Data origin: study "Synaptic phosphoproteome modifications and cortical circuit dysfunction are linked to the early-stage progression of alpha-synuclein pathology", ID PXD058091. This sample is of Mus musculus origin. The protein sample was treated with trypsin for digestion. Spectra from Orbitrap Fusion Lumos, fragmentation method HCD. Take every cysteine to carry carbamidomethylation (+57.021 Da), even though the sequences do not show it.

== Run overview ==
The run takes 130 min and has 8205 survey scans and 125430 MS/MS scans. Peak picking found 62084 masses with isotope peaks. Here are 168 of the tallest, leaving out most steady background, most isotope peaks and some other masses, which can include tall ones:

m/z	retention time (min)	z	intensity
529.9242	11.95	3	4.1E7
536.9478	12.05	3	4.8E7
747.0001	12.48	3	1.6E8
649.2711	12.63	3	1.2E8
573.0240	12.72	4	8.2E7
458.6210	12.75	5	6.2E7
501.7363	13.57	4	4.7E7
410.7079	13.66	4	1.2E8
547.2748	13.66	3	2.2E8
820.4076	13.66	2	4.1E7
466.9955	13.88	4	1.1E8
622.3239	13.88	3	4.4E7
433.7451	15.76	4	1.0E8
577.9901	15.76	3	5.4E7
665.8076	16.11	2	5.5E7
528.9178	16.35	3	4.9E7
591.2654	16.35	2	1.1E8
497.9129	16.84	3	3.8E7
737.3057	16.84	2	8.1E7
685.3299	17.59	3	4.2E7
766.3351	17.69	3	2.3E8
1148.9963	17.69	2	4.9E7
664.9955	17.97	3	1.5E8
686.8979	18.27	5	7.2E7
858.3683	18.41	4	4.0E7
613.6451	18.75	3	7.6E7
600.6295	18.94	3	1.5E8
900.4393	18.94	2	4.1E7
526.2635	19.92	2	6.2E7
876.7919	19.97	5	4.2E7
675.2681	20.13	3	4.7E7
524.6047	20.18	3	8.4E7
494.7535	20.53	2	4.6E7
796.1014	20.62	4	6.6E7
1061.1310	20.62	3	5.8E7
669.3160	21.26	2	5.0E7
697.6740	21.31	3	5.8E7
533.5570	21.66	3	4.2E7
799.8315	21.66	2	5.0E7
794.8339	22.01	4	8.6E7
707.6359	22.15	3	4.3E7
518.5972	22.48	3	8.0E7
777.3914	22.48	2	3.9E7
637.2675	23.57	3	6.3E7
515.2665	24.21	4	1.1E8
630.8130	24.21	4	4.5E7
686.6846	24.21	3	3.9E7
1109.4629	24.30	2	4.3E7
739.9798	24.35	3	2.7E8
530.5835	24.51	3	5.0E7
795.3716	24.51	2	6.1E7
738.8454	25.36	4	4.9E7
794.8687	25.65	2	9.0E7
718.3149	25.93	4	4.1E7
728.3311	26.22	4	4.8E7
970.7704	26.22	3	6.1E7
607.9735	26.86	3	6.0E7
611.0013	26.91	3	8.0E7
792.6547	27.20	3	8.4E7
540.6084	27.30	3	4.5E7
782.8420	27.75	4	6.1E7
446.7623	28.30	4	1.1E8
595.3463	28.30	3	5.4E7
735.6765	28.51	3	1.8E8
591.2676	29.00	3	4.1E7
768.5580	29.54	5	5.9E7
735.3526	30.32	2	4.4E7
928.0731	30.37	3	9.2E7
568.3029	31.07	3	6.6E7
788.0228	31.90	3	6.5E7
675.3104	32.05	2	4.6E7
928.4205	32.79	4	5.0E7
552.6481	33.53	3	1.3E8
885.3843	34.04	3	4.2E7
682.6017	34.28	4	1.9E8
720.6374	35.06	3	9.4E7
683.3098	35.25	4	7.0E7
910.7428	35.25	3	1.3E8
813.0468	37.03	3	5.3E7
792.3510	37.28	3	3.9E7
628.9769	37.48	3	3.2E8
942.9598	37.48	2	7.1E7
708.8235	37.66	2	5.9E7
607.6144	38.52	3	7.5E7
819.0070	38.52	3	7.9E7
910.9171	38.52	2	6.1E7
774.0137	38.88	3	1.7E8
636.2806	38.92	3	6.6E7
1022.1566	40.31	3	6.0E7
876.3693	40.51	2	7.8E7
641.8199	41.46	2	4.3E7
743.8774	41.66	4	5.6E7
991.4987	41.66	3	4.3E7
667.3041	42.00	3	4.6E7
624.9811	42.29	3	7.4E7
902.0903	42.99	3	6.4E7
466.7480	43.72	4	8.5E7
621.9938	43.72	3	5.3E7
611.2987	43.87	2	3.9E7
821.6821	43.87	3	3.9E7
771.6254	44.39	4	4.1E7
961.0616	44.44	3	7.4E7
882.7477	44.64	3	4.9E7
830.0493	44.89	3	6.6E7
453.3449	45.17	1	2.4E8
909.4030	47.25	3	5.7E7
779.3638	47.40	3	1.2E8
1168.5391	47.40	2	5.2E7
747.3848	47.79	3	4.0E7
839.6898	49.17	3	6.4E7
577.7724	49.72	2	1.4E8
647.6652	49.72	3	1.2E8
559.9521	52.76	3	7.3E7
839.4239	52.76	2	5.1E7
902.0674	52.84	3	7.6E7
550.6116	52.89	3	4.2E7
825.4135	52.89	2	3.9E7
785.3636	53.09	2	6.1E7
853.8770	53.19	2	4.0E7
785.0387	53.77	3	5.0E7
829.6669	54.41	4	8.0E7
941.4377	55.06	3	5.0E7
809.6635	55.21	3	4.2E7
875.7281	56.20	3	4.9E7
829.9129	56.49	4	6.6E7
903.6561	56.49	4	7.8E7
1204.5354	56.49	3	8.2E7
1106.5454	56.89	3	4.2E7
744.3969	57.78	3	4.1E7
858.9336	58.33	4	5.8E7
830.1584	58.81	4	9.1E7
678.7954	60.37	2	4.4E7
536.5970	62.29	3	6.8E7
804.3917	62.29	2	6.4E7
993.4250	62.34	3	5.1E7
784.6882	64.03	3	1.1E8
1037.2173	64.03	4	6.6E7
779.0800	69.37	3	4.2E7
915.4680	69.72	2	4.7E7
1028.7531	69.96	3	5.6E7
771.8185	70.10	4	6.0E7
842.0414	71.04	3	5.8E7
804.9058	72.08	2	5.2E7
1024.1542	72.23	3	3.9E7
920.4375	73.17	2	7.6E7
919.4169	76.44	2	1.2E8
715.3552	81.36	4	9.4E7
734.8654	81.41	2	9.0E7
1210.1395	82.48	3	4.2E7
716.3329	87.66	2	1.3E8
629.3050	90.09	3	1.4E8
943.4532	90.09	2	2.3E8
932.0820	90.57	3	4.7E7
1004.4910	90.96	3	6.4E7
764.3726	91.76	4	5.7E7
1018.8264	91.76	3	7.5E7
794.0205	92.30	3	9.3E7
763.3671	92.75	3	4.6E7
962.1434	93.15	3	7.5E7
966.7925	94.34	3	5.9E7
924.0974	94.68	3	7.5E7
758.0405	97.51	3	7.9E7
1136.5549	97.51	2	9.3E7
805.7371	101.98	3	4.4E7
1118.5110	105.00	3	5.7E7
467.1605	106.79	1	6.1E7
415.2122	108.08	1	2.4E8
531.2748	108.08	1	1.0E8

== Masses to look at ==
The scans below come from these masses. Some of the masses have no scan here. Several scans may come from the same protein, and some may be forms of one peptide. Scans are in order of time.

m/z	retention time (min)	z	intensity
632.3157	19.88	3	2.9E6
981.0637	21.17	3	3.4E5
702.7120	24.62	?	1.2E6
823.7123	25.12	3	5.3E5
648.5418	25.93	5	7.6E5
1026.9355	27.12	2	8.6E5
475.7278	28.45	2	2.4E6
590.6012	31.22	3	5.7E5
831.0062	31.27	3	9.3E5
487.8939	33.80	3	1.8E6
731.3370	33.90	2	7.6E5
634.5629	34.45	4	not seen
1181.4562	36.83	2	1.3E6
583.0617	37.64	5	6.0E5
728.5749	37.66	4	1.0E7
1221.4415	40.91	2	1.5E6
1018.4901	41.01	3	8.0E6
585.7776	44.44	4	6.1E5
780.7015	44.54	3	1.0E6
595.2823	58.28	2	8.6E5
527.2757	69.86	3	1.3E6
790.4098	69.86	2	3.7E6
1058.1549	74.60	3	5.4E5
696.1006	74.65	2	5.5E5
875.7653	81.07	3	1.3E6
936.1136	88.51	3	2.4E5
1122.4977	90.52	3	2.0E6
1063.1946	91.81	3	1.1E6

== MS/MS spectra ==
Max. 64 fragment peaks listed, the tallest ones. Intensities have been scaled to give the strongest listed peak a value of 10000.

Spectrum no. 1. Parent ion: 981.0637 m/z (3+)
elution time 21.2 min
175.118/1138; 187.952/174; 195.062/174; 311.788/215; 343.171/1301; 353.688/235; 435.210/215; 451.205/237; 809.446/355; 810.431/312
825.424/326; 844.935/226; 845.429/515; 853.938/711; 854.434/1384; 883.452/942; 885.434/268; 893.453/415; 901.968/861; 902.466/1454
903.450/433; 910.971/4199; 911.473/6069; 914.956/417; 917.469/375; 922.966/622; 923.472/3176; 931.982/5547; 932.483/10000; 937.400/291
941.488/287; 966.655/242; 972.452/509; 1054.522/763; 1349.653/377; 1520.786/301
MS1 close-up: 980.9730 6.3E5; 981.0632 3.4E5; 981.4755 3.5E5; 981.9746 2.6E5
Marked peaks: no assignments
Likeliest peptide: no reliable match

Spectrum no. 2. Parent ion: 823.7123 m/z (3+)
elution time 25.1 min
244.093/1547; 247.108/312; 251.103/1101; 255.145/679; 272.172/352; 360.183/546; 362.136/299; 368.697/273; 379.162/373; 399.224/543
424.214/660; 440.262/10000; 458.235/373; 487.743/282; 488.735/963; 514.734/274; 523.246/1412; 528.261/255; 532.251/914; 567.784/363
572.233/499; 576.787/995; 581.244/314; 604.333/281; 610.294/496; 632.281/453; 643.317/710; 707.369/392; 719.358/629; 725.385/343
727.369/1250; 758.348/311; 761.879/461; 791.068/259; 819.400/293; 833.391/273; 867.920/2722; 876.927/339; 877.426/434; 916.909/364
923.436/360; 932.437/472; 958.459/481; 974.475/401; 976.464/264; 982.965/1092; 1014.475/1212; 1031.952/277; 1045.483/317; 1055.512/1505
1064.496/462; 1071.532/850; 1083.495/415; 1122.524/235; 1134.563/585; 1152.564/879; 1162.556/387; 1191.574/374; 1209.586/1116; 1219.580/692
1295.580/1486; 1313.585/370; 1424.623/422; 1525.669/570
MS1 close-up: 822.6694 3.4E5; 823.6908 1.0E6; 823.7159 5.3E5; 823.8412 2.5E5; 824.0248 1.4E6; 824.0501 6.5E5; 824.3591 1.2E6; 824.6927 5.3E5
Marked peaks: y4 (458.235) | y6 (643.317) | y7 (758.348) | y9 (958.459) | y10 (1055.512) | y10(2+) (528.261) | y11 (1152.564) | y11(2+) (576.787) | y12 (1209.586) | b9(2+) (581.244) | y11-H2O (1134.563) | y11-H2O(2+) (567.784) | y12-H2O (1191.574) | b5-H3PO4 (604.333) | b6-H3PO4 (719.358) | b6-H3PO4(2+) (360.183) | b7-H3PO4(2+) (424.214) | b8-H3PO4 (976.464) | b8-H3PO4(2+) (488.735) | b9-H3PO4(2+) (532.251) | b9-H2O(2+) (572.233) | b10-H3PO4 (1162.556) | b11-H3PO4 (1219.580) | b11-H3PO4(2+) (610.294)
Likeliest peptide: RQLS[Phospho]HDQESVGPPSLDGQHSSK
Match confidence: 99%
From: Rho GTPase-activating protein 21 (Arhgap21, Q6DFV3)

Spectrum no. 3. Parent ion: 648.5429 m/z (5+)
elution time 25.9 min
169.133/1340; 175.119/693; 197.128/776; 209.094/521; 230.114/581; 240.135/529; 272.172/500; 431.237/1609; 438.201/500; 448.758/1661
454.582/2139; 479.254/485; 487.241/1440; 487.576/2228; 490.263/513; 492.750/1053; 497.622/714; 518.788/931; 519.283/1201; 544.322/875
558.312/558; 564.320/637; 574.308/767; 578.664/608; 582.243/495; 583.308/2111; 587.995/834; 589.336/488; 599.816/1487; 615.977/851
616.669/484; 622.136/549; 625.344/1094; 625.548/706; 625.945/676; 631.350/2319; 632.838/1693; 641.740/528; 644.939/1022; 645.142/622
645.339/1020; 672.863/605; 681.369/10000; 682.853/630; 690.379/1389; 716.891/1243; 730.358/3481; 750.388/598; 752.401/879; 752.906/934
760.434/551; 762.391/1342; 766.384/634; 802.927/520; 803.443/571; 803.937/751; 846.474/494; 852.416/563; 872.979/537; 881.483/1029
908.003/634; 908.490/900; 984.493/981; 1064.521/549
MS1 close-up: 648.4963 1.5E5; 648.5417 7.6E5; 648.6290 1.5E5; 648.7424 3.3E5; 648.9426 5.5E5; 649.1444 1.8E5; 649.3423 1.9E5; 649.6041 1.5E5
Marked peaks: y1 (175.119) | y2 (272.172) | y7(2+) (448.758) | y12(2+) (730.358) | y12(3+) (487.241) | b11(2+) (599.816) | b24(3+) (852.416) | y9-H3PO4(2+) (518.788) | y10-H3PO4(2+) (583.308) | y11-H3PO4(2+) (632.838) | y13-H3PO4(2+) (716.891) | y14-H3PO4(2+) (752.401) | y15-H3PO4(2+) (802.927) | y17-H3PO4(2+) (908.003) | b2-H2O (209.094) | b4-H2O (438.201) | b7-H2O (750.388) | b9-H2O (984.493) | b9-H2O(2+) (492.750) | b17-H2O(2+) (881.483) | prec-H2O(5+) (644.939) | prec-NH3(5+) (645.142) | internal PV-CO (169.133) | internal PV (197.128) | internal TQ (230.114) | internal AAP (240.135) | internal PDRKQ (625.344) | y12(3+) M+1 (487.576) | prec-NH3(5+) M+1 (645.339) | y14-H3PO4(2+) M+1 (752.906)
Likeliest peptide: EPTQKPSPHPVKPLTAAPVEAS[Phospho]PDRKQPR
Match confidence: 98%
From: Rab11 family-interacting protein 5 (Rab11fip5, Q8R361)

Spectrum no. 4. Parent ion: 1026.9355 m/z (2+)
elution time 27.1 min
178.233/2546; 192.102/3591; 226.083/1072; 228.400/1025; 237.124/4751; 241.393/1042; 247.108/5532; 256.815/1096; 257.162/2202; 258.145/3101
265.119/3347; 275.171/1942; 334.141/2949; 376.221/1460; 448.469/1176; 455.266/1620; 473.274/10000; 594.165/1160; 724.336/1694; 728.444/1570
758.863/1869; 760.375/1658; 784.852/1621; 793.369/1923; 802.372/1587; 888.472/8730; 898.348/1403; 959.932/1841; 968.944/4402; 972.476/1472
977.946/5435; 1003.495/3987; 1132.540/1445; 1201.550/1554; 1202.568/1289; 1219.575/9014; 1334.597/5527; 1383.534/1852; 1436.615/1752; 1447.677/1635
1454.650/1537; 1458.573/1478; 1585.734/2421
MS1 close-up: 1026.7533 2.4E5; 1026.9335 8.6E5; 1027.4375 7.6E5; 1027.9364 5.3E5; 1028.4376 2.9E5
Marked peaks: y2 (275.171) | y3 (376.221) | y4 (473.274) | y6 (728.444) | y7 (888.472) | y8 (1003.495) | y9 (1132.540) | y10 (1219.575) | y11 (1334.597) | y12 (1447.677) | y12(2+) (724.336) | b2 (265.119) | y2-H2O (257.162) | y2-NH3 (258.145) | y4-H2O (455.266) | y10-H2O (1201.550) | y10-NH3 (1202.568) | y13-H3PO4(2+) (758.863) | y14-H3PO4(2+) (802.372) | b2-H2O (247.108) | b3-H2O (334.141) | b12-H3PO4 (1383.534) | a2 (237.124) | prec-H3PO4(2+) (977.946)
Likeliest peptide: YTSSS[Phospho]LDSEDCRVPTQK
Match confidence: 85%
Also possible: YTSS[Phospho]SLDSEDCRVPTQK (10%)
These differ only in where the modification sits.
From: Teneurin-2 (Tenm2, Q9WTS5)

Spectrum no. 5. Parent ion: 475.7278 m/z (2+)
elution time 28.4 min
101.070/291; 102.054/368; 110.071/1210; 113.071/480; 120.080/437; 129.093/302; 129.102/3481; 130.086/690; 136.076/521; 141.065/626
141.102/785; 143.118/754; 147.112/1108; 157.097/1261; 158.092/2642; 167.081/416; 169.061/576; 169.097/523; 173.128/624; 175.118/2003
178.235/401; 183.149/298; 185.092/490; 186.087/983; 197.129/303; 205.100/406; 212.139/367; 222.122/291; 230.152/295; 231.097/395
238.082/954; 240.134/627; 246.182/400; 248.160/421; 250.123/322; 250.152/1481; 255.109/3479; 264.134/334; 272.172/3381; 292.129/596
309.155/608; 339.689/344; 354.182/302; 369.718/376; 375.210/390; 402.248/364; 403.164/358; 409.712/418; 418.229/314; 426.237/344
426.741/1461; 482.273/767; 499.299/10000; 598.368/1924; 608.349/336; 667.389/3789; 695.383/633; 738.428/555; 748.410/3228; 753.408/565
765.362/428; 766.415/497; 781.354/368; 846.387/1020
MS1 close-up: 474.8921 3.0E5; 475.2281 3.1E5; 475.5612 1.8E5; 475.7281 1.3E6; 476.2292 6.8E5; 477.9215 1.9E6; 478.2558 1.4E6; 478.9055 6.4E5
Marked peaks: y1 (175.118) | y3 (402.248) | y4 (499.299) | y4(2+) (250.152) | y5 (598.368) | y6 (765.362) | b2 (186.087) | y4-NH3 (482.273) | y6-H3PO4 (667.389) | y7-H3PO4 (738.428) | y7-H3PO4(2+) (369.718) | b2-NH3 (169.061) | b3-H3PO4 (255.109) | b4-H3PO4 (354.182) | a2 (158.092) | prec-H3PO4(2+) (426.741) | internal VP (197.129)
Likeliest peptide: NAS[Phospho]VPNLR
Match confidence: 99%
From: Mitochondrial fission regulator 1-like (Mtfr1l, Q9CWE0)

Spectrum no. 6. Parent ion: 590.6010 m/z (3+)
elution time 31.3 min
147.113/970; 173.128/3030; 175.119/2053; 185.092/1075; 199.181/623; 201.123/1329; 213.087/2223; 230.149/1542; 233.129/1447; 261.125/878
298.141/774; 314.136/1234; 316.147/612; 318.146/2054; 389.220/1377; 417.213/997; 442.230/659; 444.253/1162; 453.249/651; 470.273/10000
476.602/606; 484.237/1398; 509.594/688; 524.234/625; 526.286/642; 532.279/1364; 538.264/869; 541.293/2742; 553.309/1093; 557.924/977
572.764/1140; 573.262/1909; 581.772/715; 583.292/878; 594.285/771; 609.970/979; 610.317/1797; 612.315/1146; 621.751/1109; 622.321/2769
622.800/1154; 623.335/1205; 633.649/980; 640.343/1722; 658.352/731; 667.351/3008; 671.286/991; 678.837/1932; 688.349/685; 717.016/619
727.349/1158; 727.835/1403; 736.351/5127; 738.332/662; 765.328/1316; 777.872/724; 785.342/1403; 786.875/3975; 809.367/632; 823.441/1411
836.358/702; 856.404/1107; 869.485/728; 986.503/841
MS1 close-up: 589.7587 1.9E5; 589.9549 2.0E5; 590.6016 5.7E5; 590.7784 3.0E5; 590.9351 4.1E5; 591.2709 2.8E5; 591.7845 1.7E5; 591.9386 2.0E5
Marked peaks: y1 (175.119) | y4 (538.264) | y9(2+) (621.751) | y10(2+) (671.286) | y11(2+) (727.835) | y12(2+) (785.342) | b2 (201.123) | b3 (316.147) | y4-NH3(2+) (261.125) | y5-H2O(2+) (318.146) | y9-H3PO4(2+) (572.764) | y11-H3PO4(2+) (678.837) | y12-H3PO4(2+) (736.351) | y13-H3PO4(2+) (786.875) | b3-H2O (298.141) | a2 (173.128)
Likeliest peptide: VTDLVHRES[Phospho]DEFSR
Match confidence: 95%
From: Teneurin-2 (Tenm2, Q9WTS5)

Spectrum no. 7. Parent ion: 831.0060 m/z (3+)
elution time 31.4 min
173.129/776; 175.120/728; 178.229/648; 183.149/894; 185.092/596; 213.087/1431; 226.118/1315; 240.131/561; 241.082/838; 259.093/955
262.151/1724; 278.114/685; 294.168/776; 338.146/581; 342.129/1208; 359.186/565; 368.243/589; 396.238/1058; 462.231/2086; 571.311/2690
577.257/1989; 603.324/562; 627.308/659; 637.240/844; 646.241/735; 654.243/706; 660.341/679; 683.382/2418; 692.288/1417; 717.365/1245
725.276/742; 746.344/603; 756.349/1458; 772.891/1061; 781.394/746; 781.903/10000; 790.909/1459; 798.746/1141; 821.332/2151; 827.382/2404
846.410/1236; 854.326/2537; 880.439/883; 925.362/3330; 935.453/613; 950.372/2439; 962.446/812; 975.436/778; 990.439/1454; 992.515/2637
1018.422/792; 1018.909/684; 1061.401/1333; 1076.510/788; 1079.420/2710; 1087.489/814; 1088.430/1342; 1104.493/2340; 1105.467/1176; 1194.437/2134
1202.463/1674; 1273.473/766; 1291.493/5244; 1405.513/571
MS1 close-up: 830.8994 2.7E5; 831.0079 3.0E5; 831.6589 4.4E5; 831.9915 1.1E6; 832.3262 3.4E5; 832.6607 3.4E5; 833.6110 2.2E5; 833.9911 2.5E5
Marked peaks: y6 (603.324) | y7 (660.341) | y8 (717.365) | y8(2+) (359.186) | y9 (846.410) | y10 (975.436) | y11 (1104.493) | b3 (226.118) | b8 (627.308)
Likeliest peptide: AGPLGGSSY[Phospho]EEEEEEEGGGGGERK via the M+1 peak
Match confidence: 45%
Also possible: AGPLGGS[Phospho]SYEEEEEEEGGGGGERK via the M+1 peak (25%); AGPLGGSS[Phospho]YEEEEEEEGGGGGERK via the M+1 peak (20%)
These differ only in where the modification sits.
From: Nectin-1 (Nectin1, Q9JKF6)

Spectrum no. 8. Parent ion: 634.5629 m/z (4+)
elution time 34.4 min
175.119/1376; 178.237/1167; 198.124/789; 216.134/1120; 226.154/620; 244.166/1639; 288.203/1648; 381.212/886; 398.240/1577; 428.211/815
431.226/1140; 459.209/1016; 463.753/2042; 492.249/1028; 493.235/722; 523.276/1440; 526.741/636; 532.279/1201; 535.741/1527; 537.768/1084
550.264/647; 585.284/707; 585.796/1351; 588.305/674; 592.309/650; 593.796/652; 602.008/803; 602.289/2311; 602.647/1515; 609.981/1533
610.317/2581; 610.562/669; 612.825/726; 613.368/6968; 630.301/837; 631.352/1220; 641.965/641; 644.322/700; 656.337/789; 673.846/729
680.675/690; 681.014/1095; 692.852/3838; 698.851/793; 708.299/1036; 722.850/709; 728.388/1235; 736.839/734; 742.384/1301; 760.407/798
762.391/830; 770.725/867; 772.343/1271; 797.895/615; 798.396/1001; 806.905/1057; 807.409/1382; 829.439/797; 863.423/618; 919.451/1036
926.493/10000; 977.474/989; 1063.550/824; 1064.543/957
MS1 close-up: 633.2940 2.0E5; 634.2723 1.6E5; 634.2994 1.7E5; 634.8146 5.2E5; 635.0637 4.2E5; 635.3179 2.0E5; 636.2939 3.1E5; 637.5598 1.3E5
Marked peaks: y1 (175.119) | y2 (288.203) | y5 (613.368) | y6 (728.388) | y7 (829.439) | y8 (926.493) | y8(2+) (463.753) | y9 (1063.550) | y9(2+) (532.279) | y11(2+) (644.322) | y12(2+) (692.852) | y13(2+) (742.384) | y14(2+) (806.905) | y16(3+) (609.981) | y18(3+) (680.675) | b2 (216.134) | b6 (708.299) | b9(2+) (526.741) | b13(2+) (736.839) | y9-H2O(2+) (523.276) | y14-H2O(2+) (797.895) | y14-NH3(2+) (798.396) | b2-H2O (198.124) | b4-H3PO4 (398.240) | b6-H3PO4 (610.317) | prec-NH3(4+) (630.301) | internal PN[Deamidated]SK (428.211) | internal PSHH (459.209) | y18(3+) M+1 (681.014) | y14(2+) M+1 (807.409)
Likeliest peptide: KSS[Phospho]LPN[Deamidated]SKEVPSHHPTDPVELR
Match confidence: 90%
From: Receptor-type tyrosine-protein phosphatase delta (Ptprd, Q64487)

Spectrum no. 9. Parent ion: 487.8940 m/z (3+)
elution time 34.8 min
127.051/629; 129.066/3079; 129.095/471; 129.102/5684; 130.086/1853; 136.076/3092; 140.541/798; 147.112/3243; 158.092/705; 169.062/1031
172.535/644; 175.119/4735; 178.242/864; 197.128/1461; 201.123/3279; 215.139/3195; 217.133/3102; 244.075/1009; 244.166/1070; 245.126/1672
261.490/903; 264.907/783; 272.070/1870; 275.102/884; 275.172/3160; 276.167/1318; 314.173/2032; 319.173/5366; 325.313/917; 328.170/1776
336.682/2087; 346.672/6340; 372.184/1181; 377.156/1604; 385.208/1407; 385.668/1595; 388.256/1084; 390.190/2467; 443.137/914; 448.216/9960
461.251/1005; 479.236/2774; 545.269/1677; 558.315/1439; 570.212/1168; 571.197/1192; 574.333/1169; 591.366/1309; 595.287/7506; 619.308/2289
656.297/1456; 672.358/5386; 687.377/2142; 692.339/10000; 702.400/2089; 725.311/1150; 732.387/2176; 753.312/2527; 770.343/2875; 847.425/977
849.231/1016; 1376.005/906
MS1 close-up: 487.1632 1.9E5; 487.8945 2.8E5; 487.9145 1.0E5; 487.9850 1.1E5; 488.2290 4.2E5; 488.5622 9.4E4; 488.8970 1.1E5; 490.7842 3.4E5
Marked peaks: y1 (175.119) | y3 (319.173) | y4 (448.216) | y5 (595.287) | y6 (692.339) | y6(2+) (346.672) | b5 (656.297) | b6 (770.343) | b6(2+) (385.668) | y1-NH3 (158.092) | y2-NH3 (245.126) | b5-H3PO4 (558.315) | b6-H3PO4 (672.358) | b6-NH3 (753.312) | b6-H3PO4(2+) (336.682) | b6-NH3(2+) (377.156) | b7-H3PO4(2+) (385.208)
Likeliest peptide: KRS[Phospho]FGNPFEGSR
Match confidence: 99%
From: Calcium/calmodulin-dependent protein kinase kinase 2 (Camkk2, Q8C078)

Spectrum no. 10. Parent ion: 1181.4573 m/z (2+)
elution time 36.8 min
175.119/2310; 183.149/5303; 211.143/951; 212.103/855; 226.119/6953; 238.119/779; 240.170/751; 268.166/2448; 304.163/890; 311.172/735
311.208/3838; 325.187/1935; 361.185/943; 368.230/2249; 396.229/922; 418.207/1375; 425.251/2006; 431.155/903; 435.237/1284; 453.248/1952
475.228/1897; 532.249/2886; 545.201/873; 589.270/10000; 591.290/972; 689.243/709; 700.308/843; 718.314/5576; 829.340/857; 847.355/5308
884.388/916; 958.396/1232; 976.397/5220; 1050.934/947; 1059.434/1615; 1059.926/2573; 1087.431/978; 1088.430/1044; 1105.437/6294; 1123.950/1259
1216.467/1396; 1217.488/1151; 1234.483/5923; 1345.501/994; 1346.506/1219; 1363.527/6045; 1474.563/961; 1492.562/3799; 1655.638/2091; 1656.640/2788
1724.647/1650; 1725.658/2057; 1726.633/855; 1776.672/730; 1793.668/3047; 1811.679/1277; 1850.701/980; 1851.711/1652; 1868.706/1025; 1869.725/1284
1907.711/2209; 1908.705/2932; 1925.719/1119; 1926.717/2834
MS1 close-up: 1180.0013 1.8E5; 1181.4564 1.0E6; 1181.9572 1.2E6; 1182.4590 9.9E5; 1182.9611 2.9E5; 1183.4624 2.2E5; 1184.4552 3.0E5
Marked peaks: y1 (175.119) | y2 (304.163) | y3 (361.185) | y4 (418.207) | y5 (475.228) | y6 (532.249) | y7 (589.270) | y8 (718.314) | y9 (847.355) | y10 (976.397) | y11 (1105.437) | y12 (1234.483) | y13 (1363.527) | y14 (1492.562) | y15 (1655.638) | b3 (226.119) | b5 (396.229) | b6 (453.248) | y8-H2O (700.308) | y9-H2O (829.340) | y10-H2O (958.396) | y11-H2O (1087.431) | y11-NH3 (1088.430) | y12-H2O (1216.467) | y13-H2O (1345.501) | y13-NH3 (1346.506) | y14-H2O (1474.563) | y16-H3PO4 (1724.647) | y17-H3PO4 (1811.679) | y18-H3PO4 (1868.706) | y19-H3PO4 (1925.719) | b6-H2O (435.237) | b19-H2O (1926.717) | a5 (368.230) | a6 (425.251) | internal PL-CO (183.149) | internal PL (211.143) | internal GPL (268.166) | internal GPLG (325.187) | y15 M+1 (1656.640) | y16-H3PO4 M+1 (1725.658) | y18-H3PO4 M+1 (1869.725)
Likeliest peptide: AGPLGGSS[Phospho]YEEEEEEEGGGGGER
Match confidence: 75%
Also possible: AGPLGGS[Phospho]SYEEEEEEEGGGGGER (25%)
These differ only in where the modification sits.
From: Nectin-1 (Nectin1, Q9JKF6)

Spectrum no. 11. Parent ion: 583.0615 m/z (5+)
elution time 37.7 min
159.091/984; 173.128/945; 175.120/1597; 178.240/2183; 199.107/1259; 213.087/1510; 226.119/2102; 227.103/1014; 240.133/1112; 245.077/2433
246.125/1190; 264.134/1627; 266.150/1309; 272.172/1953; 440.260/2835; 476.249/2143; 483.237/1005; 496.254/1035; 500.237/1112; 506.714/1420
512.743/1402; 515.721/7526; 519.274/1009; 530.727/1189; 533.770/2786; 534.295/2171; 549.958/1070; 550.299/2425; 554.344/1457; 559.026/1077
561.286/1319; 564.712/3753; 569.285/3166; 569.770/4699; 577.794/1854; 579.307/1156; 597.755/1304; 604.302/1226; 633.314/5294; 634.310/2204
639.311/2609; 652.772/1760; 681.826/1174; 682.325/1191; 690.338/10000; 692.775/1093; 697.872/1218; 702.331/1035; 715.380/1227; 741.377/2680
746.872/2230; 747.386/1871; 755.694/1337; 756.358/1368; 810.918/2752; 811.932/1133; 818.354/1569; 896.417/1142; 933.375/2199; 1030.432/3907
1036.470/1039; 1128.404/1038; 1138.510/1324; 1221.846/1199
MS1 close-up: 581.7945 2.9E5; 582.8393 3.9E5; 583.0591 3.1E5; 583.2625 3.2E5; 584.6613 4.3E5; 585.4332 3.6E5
Marked peaks: y4 (519.274) | y5 (634.310) | y9 (1128.404) | y9(2+) (564.712) | b7 (741.377) | b10(2+) (533.770) | b11(2+) (569.285) | b12(2+) (633.314) | b13(2+) (690.338) | b14(2+) (746.872) | b15(2+) (810.918) | y7-H3PO4 (818.354) | y8-H3PO4 (933.375) | y9-H3PO4 (1030.432) | y9-H3PO4(2+) (515.721) | b13-NH3(2+) (681.826) | internal PD (213.087) | internal PQ (226.119) | internal DE (245.077) | internal PQHH (500.237) | b13-NH3(2+) M+1 (682.325)
Likeliest peptide: AGIPQHHPPMAQNLQYPDDS[Phospho]DDEKK
Match confidence: 99%
From: Nectin-1 (Nectin1, Q9JKF6)

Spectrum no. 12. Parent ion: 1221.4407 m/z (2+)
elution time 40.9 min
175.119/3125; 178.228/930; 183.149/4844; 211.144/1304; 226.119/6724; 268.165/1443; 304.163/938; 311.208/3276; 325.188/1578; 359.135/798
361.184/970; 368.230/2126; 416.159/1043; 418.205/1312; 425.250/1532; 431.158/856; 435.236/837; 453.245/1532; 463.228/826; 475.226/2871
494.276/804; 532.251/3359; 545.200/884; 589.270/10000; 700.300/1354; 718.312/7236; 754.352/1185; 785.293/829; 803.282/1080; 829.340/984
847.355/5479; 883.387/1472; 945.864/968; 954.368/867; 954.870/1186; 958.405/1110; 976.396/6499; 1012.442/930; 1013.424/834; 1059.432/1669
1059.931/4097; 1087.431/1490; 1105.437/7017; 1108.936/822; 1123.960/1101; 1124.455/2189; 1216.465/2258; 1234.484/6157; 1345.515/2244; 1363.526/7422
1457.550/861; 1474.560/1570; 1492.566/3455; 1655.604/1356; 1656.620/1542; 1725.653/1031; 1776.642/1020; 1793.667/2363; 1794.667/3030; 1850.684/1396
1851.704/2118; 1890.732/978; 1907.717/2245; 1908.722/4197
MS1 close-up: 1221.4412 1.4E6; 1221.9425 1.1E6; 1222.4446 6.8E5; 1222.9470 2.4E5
Marked peaks: y1 (175.119) | y2 (304.163) | y3 (361.184) | y4 (418.205) | y5 (475.226) | y6 (532.251) | y7 (589.270) | y8 (718.312) | y9 (847.355) | y10 (976.396) | y11 (1105.437) | y12 (1234.484) | y13 (1363.526) | y14 (1492.566) | b3 (226.119) | b6 (453.245) | y8-H2O (700.300) | y9-H2O (829.340) | y11-H2O (1087.431) | y12-H2O (1216.465) | y13-H2O (1345.515) | y14-H2O (1474.560) | b6-H2O (435.236) | a6 (425.250) | internal PL-CO (183.149) | internal PL (211.144) | internal GPL (268.165) | internal GPLG (325.188)
Likeliest peptide: AGPLGGS[Phospho]S[Phospho]YEEEEEEEGGGGGER
Match confidence: 55%
Also possible: AGPLGGSS[Phospho]Y[Phospho]EEEEEEEGGGGGER (25%); AGPLGGS[Phospho]SY[Phospho]EEEEEEEGGGGGER (20%)
These differ only in where the modification sits.
From: Nectin-1 (Nectin1, Q9JKF6)

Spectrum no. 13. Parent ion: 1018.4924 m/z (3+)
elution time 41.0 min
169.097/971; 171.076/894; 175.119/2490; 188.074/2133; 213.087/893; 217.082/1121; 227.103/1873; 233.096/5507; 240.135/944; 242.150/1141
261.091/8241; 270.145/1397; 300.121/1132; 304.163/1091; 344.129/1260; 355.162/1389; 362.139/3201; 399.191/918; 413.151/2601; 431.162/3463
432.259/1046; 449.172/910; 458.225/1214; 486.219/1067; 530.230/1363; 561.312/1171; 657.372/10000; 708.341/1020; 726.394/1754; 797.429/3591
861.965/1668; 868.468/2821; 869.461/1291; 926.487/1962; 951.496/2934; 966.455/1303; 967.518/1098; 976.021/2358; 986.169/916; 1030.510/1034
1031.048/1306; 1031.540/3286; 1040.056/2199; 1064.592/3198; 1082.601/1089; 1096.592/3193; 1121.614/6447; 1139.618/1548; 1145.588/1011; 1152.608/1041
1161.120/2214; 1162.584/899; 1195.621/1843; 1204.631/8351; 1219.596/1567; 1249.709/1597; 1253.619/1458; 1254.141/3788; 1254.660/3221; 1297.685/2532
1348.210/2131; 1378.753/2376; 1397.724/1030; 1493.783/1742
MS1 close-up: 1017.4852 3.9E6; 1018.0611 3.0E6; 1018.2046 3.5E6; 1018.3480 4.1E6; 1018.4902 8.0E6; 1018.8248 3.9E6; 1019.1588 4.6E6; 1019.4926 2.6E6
Marked peaks: no assignments
Likeliest peptide: unidentified

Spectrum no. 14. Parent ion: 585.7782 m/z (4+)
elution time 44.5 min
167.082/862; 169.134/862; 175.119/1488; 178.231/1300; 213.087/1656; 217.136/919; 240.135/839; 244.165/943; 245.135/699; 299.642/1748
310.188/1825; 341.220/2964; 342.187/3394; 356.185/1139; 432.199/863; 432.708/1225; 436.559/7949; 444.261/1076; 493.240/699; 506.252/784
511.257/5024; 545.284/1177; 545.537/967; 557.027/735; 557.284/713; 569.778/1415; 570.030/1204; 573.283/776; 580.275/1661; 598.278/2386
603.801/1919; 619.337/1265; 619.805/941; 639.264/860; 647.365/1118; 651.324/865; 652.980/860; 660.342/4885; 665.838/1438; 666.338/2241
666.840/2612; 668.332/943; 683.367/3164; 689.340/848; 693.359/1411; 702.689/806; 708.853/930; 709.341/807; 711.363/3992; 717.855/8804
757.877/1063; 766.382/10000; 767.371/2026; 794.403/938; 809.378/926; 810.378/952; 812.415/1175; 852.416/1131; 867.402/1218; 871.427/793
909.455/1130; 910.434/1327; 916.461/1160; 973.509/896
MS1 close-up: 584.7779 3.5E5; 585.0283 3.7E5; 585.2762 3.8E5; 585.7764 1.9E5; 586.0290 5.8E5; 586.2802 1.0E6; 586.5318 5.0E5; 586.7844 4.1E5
Marked peaks: y5 (493.240) | y6 (580.275) | y7 (651.324) | y12(2+) (603.801) | y13(2+) (660.342) | y14(2+) (717.855) | y15(2+) (766.382) | y15(3+) (511.257) | b3 (432.199) | y14-H2O(2+) (708.853) | y14-NH3(2+) (709.341) | y15-NH3(2+) (757.877) | b5-H3PO4 (598.278) | b5-H3PO4(2+) (299.642) | b6-H3PO4 (711.363) | b6-H3PO4(2+) (356.185) | prec-CH4SO(4+) (569.778) | internal PD (213.087) | prec-CH4SO(4+) M+1 (570.030)
Likeliest peptide: M[Oxidation]QRPS[Phospho]LPDLSRPNTASGTGMK
Match confidence: 90%
From: WAS/WASL-interacting protein family member 2 (Wipf2, Q6PEV3)

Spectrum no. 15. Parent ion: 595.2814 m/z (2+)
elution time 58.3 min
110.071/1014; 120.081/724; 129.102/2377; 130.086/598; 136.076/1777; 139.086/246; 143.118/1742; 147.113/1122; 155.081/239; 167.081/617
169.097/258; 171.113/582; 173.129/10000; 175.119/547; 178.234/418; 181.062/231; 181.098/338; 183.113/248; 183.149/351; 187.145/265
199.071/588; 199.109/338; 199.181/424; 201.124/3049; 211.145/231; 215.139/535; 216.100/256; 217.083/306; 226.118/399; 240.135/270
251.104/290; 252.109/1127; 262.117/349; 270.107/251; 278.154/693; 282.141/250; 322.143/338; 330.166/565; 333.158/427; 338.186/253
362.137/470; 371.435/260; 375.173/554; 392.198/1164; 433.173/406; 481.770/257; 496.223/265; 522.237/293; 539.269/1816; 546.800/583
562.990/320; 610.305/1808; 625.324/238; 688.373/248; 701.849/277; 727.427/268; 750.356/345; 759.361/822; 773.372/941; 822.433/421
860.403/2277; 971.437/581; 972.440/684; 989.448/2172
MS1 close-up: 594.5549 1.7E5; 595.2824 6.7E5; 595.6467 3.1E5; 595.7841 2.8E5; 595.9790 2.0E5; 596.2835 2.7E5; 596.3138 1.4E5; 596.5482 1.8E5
Marked peaks: no assignments
Likeliest peptide: unknown

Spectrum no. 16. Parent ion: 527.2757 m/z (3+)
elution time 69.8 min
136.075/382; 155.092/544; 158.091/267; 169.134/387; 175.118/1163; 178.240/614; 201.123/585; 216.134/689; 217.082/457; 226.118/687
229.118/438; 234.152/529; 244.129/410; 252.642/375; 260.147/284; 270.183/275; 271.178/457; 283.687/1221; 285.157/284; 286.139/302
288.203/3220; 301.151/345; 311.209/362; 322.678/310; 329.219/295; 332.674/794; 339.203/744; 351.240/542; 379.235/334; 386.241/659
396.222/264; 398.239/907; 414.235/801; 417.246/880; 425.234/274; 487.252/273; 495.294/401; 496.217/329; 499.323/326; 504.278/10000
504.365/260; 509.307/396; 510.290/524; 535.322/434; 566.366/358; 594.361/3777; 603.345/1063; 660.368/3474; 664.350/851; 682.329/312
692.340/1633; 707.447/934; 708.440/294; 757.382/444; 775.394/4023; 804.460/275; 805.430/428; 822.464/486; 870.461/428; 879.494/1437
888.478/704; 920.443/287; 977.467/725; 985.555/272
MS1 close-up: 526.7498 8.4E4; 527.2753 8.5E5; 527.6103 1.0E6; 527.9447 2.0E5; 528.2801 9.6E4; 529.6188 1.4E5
Marked peaks: y1 (175.118) | y2 (288.203) | y3 (417.246) | y4 (504.278) | y4(2+) (252.642) | y5 (603.345) | y6 (660.368) | y7 (775.394) | y8 (888.478) | b2 (216.134) | b3 (329.219) | b4 (496.217) | b6 (692.340) | b7 (805.430) | b8 (920.443) | b9 (977.467) | y1-NH3 (158.091) | y2-NH3 (271.178) | y4-NH3 (487.252) | y4-NH3(2+) (244.129) | y7-H2O (757.382) | y8-H2O (870.461) | b3-H2O (311.209) | b4-H3PO4 (398.239) | b5-H3PO4 (495.294) | b6-H3PO4 (594.361) | b7-H3PO4 (707.447) | b8-H3PO4 (822.464) | b9-H3PO4 (879.494) | internal LD-CO (201.123) | internal SE (217.082) | internal LD (229.118) | internal LDG (286.139)
Likeliest peptide: SKLS[Phospho]PVLDGVSELR
Match confidence: 99%
From: T-box brain protein 1 (Tbr1, Q64336)

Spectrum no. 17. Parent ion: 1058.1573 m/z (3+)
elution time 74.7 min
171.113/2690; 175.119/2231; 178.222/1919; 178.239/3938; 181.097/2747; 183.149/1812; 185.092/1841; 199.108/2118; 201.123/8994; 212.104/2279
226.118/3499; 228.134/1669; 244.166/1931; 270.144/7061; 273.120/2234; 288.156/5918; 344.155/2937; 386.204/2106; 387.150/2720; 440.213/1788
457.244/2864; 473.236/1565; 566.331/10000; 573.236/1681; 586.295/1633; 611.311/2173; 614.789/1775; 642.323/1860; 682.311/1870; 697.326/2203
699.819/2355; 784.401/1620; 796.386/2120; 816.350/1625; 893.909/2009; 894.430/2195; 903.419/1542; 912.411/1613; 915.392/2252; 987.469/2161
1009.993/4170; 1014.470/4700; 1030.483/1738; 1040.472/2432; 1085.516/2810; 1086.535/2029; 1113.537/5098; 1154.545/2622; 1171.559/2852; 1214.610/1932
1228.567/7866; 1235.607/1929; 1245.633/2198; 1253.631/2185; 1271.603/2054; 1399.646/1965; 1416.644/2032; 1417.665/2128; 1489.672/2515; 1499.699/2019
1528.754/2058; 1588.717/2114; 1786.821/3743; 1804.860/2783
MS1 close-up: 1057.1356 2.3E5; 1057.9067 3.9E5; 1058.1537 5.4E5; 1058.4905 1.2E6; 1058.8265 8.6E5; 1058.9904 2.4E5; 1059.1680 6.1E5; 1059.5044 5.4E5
Marked peaks: b4 (344.155) | b5 (457.244) | b7 (642.323) | b13 (1171.559) | y2-H3PO4 (201.123) | y3-H3PO4 (288.156) | y23-NH3(2+) (1228.567) | b3-H2O (212.104) | b5-NH3 (440.213) | b8-NH3 (682.311) | b11-H2O (912.411) | b12-H2O (1040.472) | b13-NH3 (1154.545) | b14-NH3 (1253.631) | internal SAN (273.120) | internal SANL (386.204)
Likeliest peptide: ASANLGQGSGSQLVPTVCNGREVVDSTTSS[Phospho]L via the M+1 peak
Match confidence: 45%
Also possible: ASANLGQGSGSQLVPTVCNGREVVDSTTS[Phospho]SL via the M+1 peak (5%); none of these (50%)
These differ only in where the modification sits.
From: Metabotropic glutamate receptor 2 (Grm2, Q14BI2), if the peptide is right

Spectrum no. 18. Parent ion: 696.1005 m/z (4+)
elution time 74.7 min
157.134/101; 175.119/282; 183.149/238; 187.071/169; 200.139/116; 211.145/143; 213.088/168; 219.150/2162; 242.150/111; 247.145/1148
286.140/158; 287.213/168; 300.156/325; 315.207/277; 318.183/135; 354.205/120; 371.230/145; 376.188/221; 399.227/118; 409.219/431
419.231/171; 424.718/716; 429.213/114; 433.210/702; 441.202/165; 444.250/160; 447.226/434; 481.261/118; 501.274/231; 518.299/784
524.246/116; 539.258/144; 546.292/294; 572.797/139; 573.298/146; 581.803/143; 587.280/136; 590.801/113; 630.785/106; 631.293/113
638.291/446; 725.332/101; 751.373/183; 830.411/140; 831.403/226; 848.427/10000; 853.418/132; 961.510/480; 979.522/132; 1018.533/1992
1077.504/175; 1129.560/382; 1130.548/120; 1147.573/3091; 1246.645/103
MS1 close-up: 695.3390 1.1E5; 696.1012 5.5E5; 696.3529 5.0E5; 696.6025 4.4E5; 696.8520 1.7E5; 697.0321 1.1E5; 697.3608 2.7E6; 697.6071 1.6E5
Marked peaks: y1 (175.119) | y10(2+) (587.280) | y11(2+) (630.785) | y9-H3PO4 (1018.533) | y11-H3PO4(2+) (581.803) | y19-H2O(2+) (1077.504) | y21-H3PO4(2+) (1129.560) | a2 (157.134)
Likeliest peptide: ALIQPSQCSPLVNISGPLDHSS[Phospho]PKR
Match confidence: 45%
Also possible: ALIQPSQCSPLVNISGPLDHS[Phospho]SPKR (10%); none of these (45%)
These differ only in where the modification sits.
From: Voltage-gated inwardly rectifying potassium channel KCNH7 (Kcnh7, Q9ER47), if the peptide is right

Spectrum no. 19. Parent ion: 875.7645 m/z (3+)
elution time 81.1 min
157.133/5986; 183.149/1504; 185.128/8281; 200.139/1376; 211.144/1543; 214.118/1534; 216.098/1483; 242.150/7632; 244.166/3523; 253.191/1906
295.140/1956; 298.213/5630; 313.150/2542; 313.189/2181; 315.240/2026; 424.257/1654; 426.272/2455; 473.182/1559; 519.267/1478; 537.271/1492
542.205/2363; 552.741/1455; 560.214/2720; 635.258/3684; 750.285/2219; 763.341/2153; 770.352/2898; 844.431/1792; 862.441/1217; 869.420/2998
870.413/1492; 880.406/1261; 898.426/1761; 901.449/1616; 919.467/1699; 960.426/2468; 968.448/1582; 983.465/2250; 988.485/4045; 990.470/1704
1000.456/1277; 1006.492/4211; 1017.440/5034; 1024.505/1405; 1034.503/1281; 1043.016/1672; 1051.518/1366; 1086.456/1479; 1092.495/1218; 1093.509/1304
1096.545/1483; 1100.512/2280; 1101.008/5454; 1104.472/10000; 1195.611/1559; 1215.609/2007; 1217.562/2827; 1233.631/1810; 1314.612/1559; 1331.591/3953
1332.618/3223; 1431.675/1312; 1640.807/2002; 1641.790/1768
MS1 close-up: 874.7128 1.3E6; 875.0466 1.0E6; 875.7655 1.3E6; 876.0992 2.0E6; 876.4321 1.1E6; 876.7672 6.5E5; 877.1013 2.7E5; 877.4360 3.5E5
Marked peaks: y2 (244.166) | y5 (635.258) | y6 (750.285) | y8 (960.426) | y9 (1017.440) | y10 (1104.472) | y10(2+) (552.741) | y11 (1217.562) | y12 (1331.591) | y15 (1640.807) | y20(2+) (1100.512) | b2 (185.128) | b3 (298.213) | b4 (426.272) | b11 (1195.611) | y3-H3PO4 (313.189) | y8-H3PO4 (862.441) | y9-H3PO4 (919.467) | y10-H3PO4 (1006.492) | y10-H2O (1086.456) | y12-H3PO4 (1233.631) | y20-H3PO4(2+) (1051.518) | b9-NH3 (968.448) | a2 (157.133) | internal PL-CO (183.149) | internal PL (211.144) | internal VN (214.118) | internal SQ (216.098) | internal IQ (242.150) | internal QPS-H2O (295.140) | internal QPS (313.150) | internal PLVN (424.257) | internal PSQC (473.182) | internal PSQCS (560.214) | y20(2+) M+1 (1101.008)
Likeliest peptide: ALIQPSQCSPLVNISGPLDHSS[Phospho]PK
Match confidence: 98%
From: Voltage-gated inwardly rectifying potassium channel KCNH7 (Kcnh7, Q9ER47)

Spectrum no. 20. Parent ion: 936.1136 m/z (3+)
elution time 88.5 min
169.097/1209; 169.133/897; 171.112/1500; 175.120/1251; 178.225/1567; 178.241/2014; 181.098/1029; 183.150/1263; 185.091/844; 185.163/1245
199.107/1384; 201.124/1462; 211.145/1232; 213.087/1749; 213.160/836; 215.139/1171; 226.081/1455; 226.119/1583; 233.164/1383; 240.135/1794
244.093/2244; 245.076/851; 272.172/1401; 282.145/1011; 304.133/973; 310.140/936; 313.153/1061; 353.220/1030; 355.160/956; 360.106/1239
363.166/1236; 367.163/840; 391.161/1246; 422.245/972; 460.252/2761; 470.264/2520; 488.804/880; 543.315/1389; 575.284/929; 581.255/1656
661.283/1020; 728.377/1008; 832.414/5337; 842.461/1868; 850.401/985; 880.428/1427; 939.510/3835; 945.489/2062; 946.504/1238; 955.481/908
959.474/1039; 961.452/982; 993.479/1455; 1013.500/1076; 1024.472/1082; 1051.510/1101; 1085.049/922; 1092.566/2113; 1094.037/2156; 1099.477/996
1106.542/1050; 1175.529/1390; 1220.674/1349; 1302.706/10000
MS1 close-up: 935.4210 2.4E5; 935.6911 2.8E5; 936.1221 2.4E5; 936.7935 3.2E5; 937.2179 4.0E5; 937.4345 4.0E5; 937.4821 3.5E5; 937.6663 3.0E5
Marked peaks: y1 (175.120) | y2 (272.172) | y4 (460.252) | y5 (575.284) | y8 (832.414) | y9 (945.489) | y10 (1092.566) | y12 (1302.706) | y17(2+) (959.474) | y20-H3PO4(2+) (1094.037) | b3-H2O (244.093) | b4-H2O (391.161) | internal DDE (360.106)
Likeliest peptide: SSSFIS[Phospho]SIDDEQKPLFLGTVDSTPR
Match confidence: 45%
Also possible: SSSFISS[Phospho]IDDEQKPLFLGTVDSTPR (35%); S[Phospho]SSFISSIDDEQKPLFLGTVDSTPR (5%); none of these (15%)
These differ only in where the modification sits.
From: Voltage-gated inwardly rectifying potassium channel KCNH7 (Kcnh7, Q9ER47), if the peptide is right

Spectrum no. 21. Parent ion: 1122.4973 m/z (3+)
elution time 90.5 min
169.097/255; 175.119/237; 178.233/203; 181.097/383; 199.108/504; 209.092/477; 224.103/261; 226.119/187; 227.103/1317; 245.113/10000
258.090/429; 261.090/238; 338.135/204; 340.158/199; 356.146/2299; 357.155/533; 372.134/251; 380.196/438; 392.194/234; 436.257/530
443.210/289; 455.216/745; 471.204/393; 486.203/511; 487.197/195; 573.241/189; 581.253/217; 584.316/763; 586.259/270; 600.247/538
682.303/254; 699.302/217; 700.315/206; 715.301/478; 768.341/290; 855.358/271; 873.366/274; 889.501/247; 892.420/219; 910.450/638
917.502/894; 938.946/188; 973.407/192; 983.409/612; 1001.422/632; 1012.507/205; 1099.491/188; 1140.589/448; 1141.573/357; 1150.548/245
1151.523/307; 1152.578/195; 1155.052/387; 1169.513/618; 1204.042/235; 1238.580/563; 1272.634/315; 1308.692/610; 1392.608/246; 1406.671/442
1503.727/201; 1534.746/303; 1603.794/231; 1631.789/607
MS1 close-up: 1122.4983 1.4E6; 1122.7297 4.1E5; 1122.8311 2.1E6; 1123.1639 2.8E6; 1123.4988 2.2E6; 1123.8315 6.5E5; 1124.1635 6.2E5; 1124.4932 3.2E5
Marked peaks: y2 (245.113) | b4 (372.134) | b5 (471.204) | b6 (600.247) | b8 (873.366) | b10 (1001.422) | b12 (1169.513) | b23(2+) (1204.042) | y2-H2O (227.103) | y3-H2O (356.146) | y5-H2O (586.259) | y6-H2O (715.301) | b8-H2O (855.358) | b10-H2O (983.409) | b15-H3PO4 (1392.608) | b23-H3PO4(2+) (1155.052) | a5 (443.210) | internal AP (169.097) | internal QP (226.119) | internal PC (258.090) | internal ME (261.090) | internal PPLQ (436.257) | internal PEEV (455.216) | internal PCVE (486.203)
Likeliest peptide: GGPCVESWGAPAPGS[Phospho]PPRMPPLQPEEVMEPE
Match confidence: 90%
From: Calcium/calmodulin-dependent protein kinase kinase 2 (Camkk2, Q8C078)

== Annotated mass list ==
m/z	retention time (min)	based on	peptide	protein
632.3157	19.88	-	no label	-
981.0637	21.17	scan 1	no label	-
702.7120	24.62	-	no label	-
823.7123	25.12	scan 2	RQLS[Phospho]HDQESVGPPSLDGQHSSK	Arhgap21
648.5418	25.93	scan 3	EPTQKPSPHPVKPLTAAPVEAS[Phospho]PDRKQPR	Rab11fip5
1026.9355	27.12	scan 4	YTSSS[Phospho]LDSEDCRVPTQK (site uncertain)	Tenm2
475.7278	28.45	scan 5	NAS[Phospho]VPNLR	Mtfr1l
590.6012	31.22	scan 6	VTDLVHRES[Phospho]DEFSR	Tenm2
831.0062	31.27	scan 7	AGPLGGSSY[Phospho]EEEEEEEGGGGGERK via the M+1 peak (site uncertain)	Nectin1
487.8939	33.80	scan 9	KRS[Phospho]FGNPFEGSR	Camkk2
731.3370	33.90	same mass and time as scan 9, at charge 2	KRS[Phospho]FGNPFEGSR	Camkk2
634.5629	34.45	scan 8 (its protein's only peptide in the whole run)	KSS[Phospho]LPN[Deamidated]SKEVPSHHPTDPVELR	Ptprd (rests on one peptide)
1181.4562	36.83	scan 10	AGPLGGSS[Phospho]YEEEEEEEGGGGGER (site uncertain)	Nectin1
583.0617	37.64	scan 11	AGIPQHHPPMAQNLQYPDDS[Phospho]DDEKK	Nectin1
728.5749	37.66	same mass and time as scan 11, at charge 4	AGIPQHHPPMAQNLQYPDDS[Phospho]DDEKK	Nectin1
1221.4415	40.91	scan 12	AGPLGGS[Phospho]S[Phospho]YEEEEEEEGGGGGER (site uncertain)	Nectin1
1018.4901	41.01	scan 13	no label	-
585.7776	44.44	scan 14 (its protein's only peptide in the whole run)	M[Oxidation]QRPS[Phospho]LPDLSRPNTASGTGMK	Wipf2 (rests on one peptide)
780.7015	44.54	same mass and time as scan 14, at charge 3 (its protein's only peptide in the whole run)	M[Oxidation]QRPS[Phospho]LPDLSRPNTASGTGMK	Wipf2 (rests on one peptide)
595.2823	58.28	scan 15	no label	-
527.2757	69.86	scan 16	SKLS[Phospho]PVLDGVSELR	Tbr1
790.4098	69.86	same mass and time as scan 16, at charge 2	SKLS[Phospho]PVLDGVSELR	Tbr1
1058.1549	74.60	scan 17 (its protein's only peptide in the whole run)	ASANLGQGSGSQLVPTVCNGREVVDSTTSS[Phospho]L via the M+1 peak (only a guess)	Grm2, if the peptide is right (rests on one peptide)
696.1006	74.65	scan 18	ALIQPSQCSPLVNISGPLDHSS[Phospho]PKR (only a guess)	Kcnh7, if the peptide is right
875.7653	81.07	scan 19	ALIQPSQCSPLVNISGPLDHSS[Phospho]PK	Kcnh7
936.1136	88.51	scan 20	SSSFIS[Phospho]SIDDEQKPLFLGTVDSTPR (only a guess)	Kcnh7, if the peptide is right
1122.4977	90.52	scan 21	GGPCVESWGAPAPGS[Phospho]PPRMPPLQPEEVMEPE	Camkk2
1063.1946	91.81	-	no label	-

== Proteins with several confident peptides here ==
- Scans 4 and 6: 2 peptides of Teneurin-2 (Tenm2, Q9WTS5). These scans cover residues 22-38 and 61-74 of its 2764 residues.
- Scans 7, 10, 11 and 12: 3 peptides of Nectin-1 (Nectin1, Q9JKF6). These scans cover residues 402-450 of its 515 residues.
- Scans 9 and 21: 2 peptides of Calcium/calmodulin-dependent protein kinase kinase 2 (Camkk2, Q8C078). These scans cover residues 493-504 and 558-588 of its 588 residues.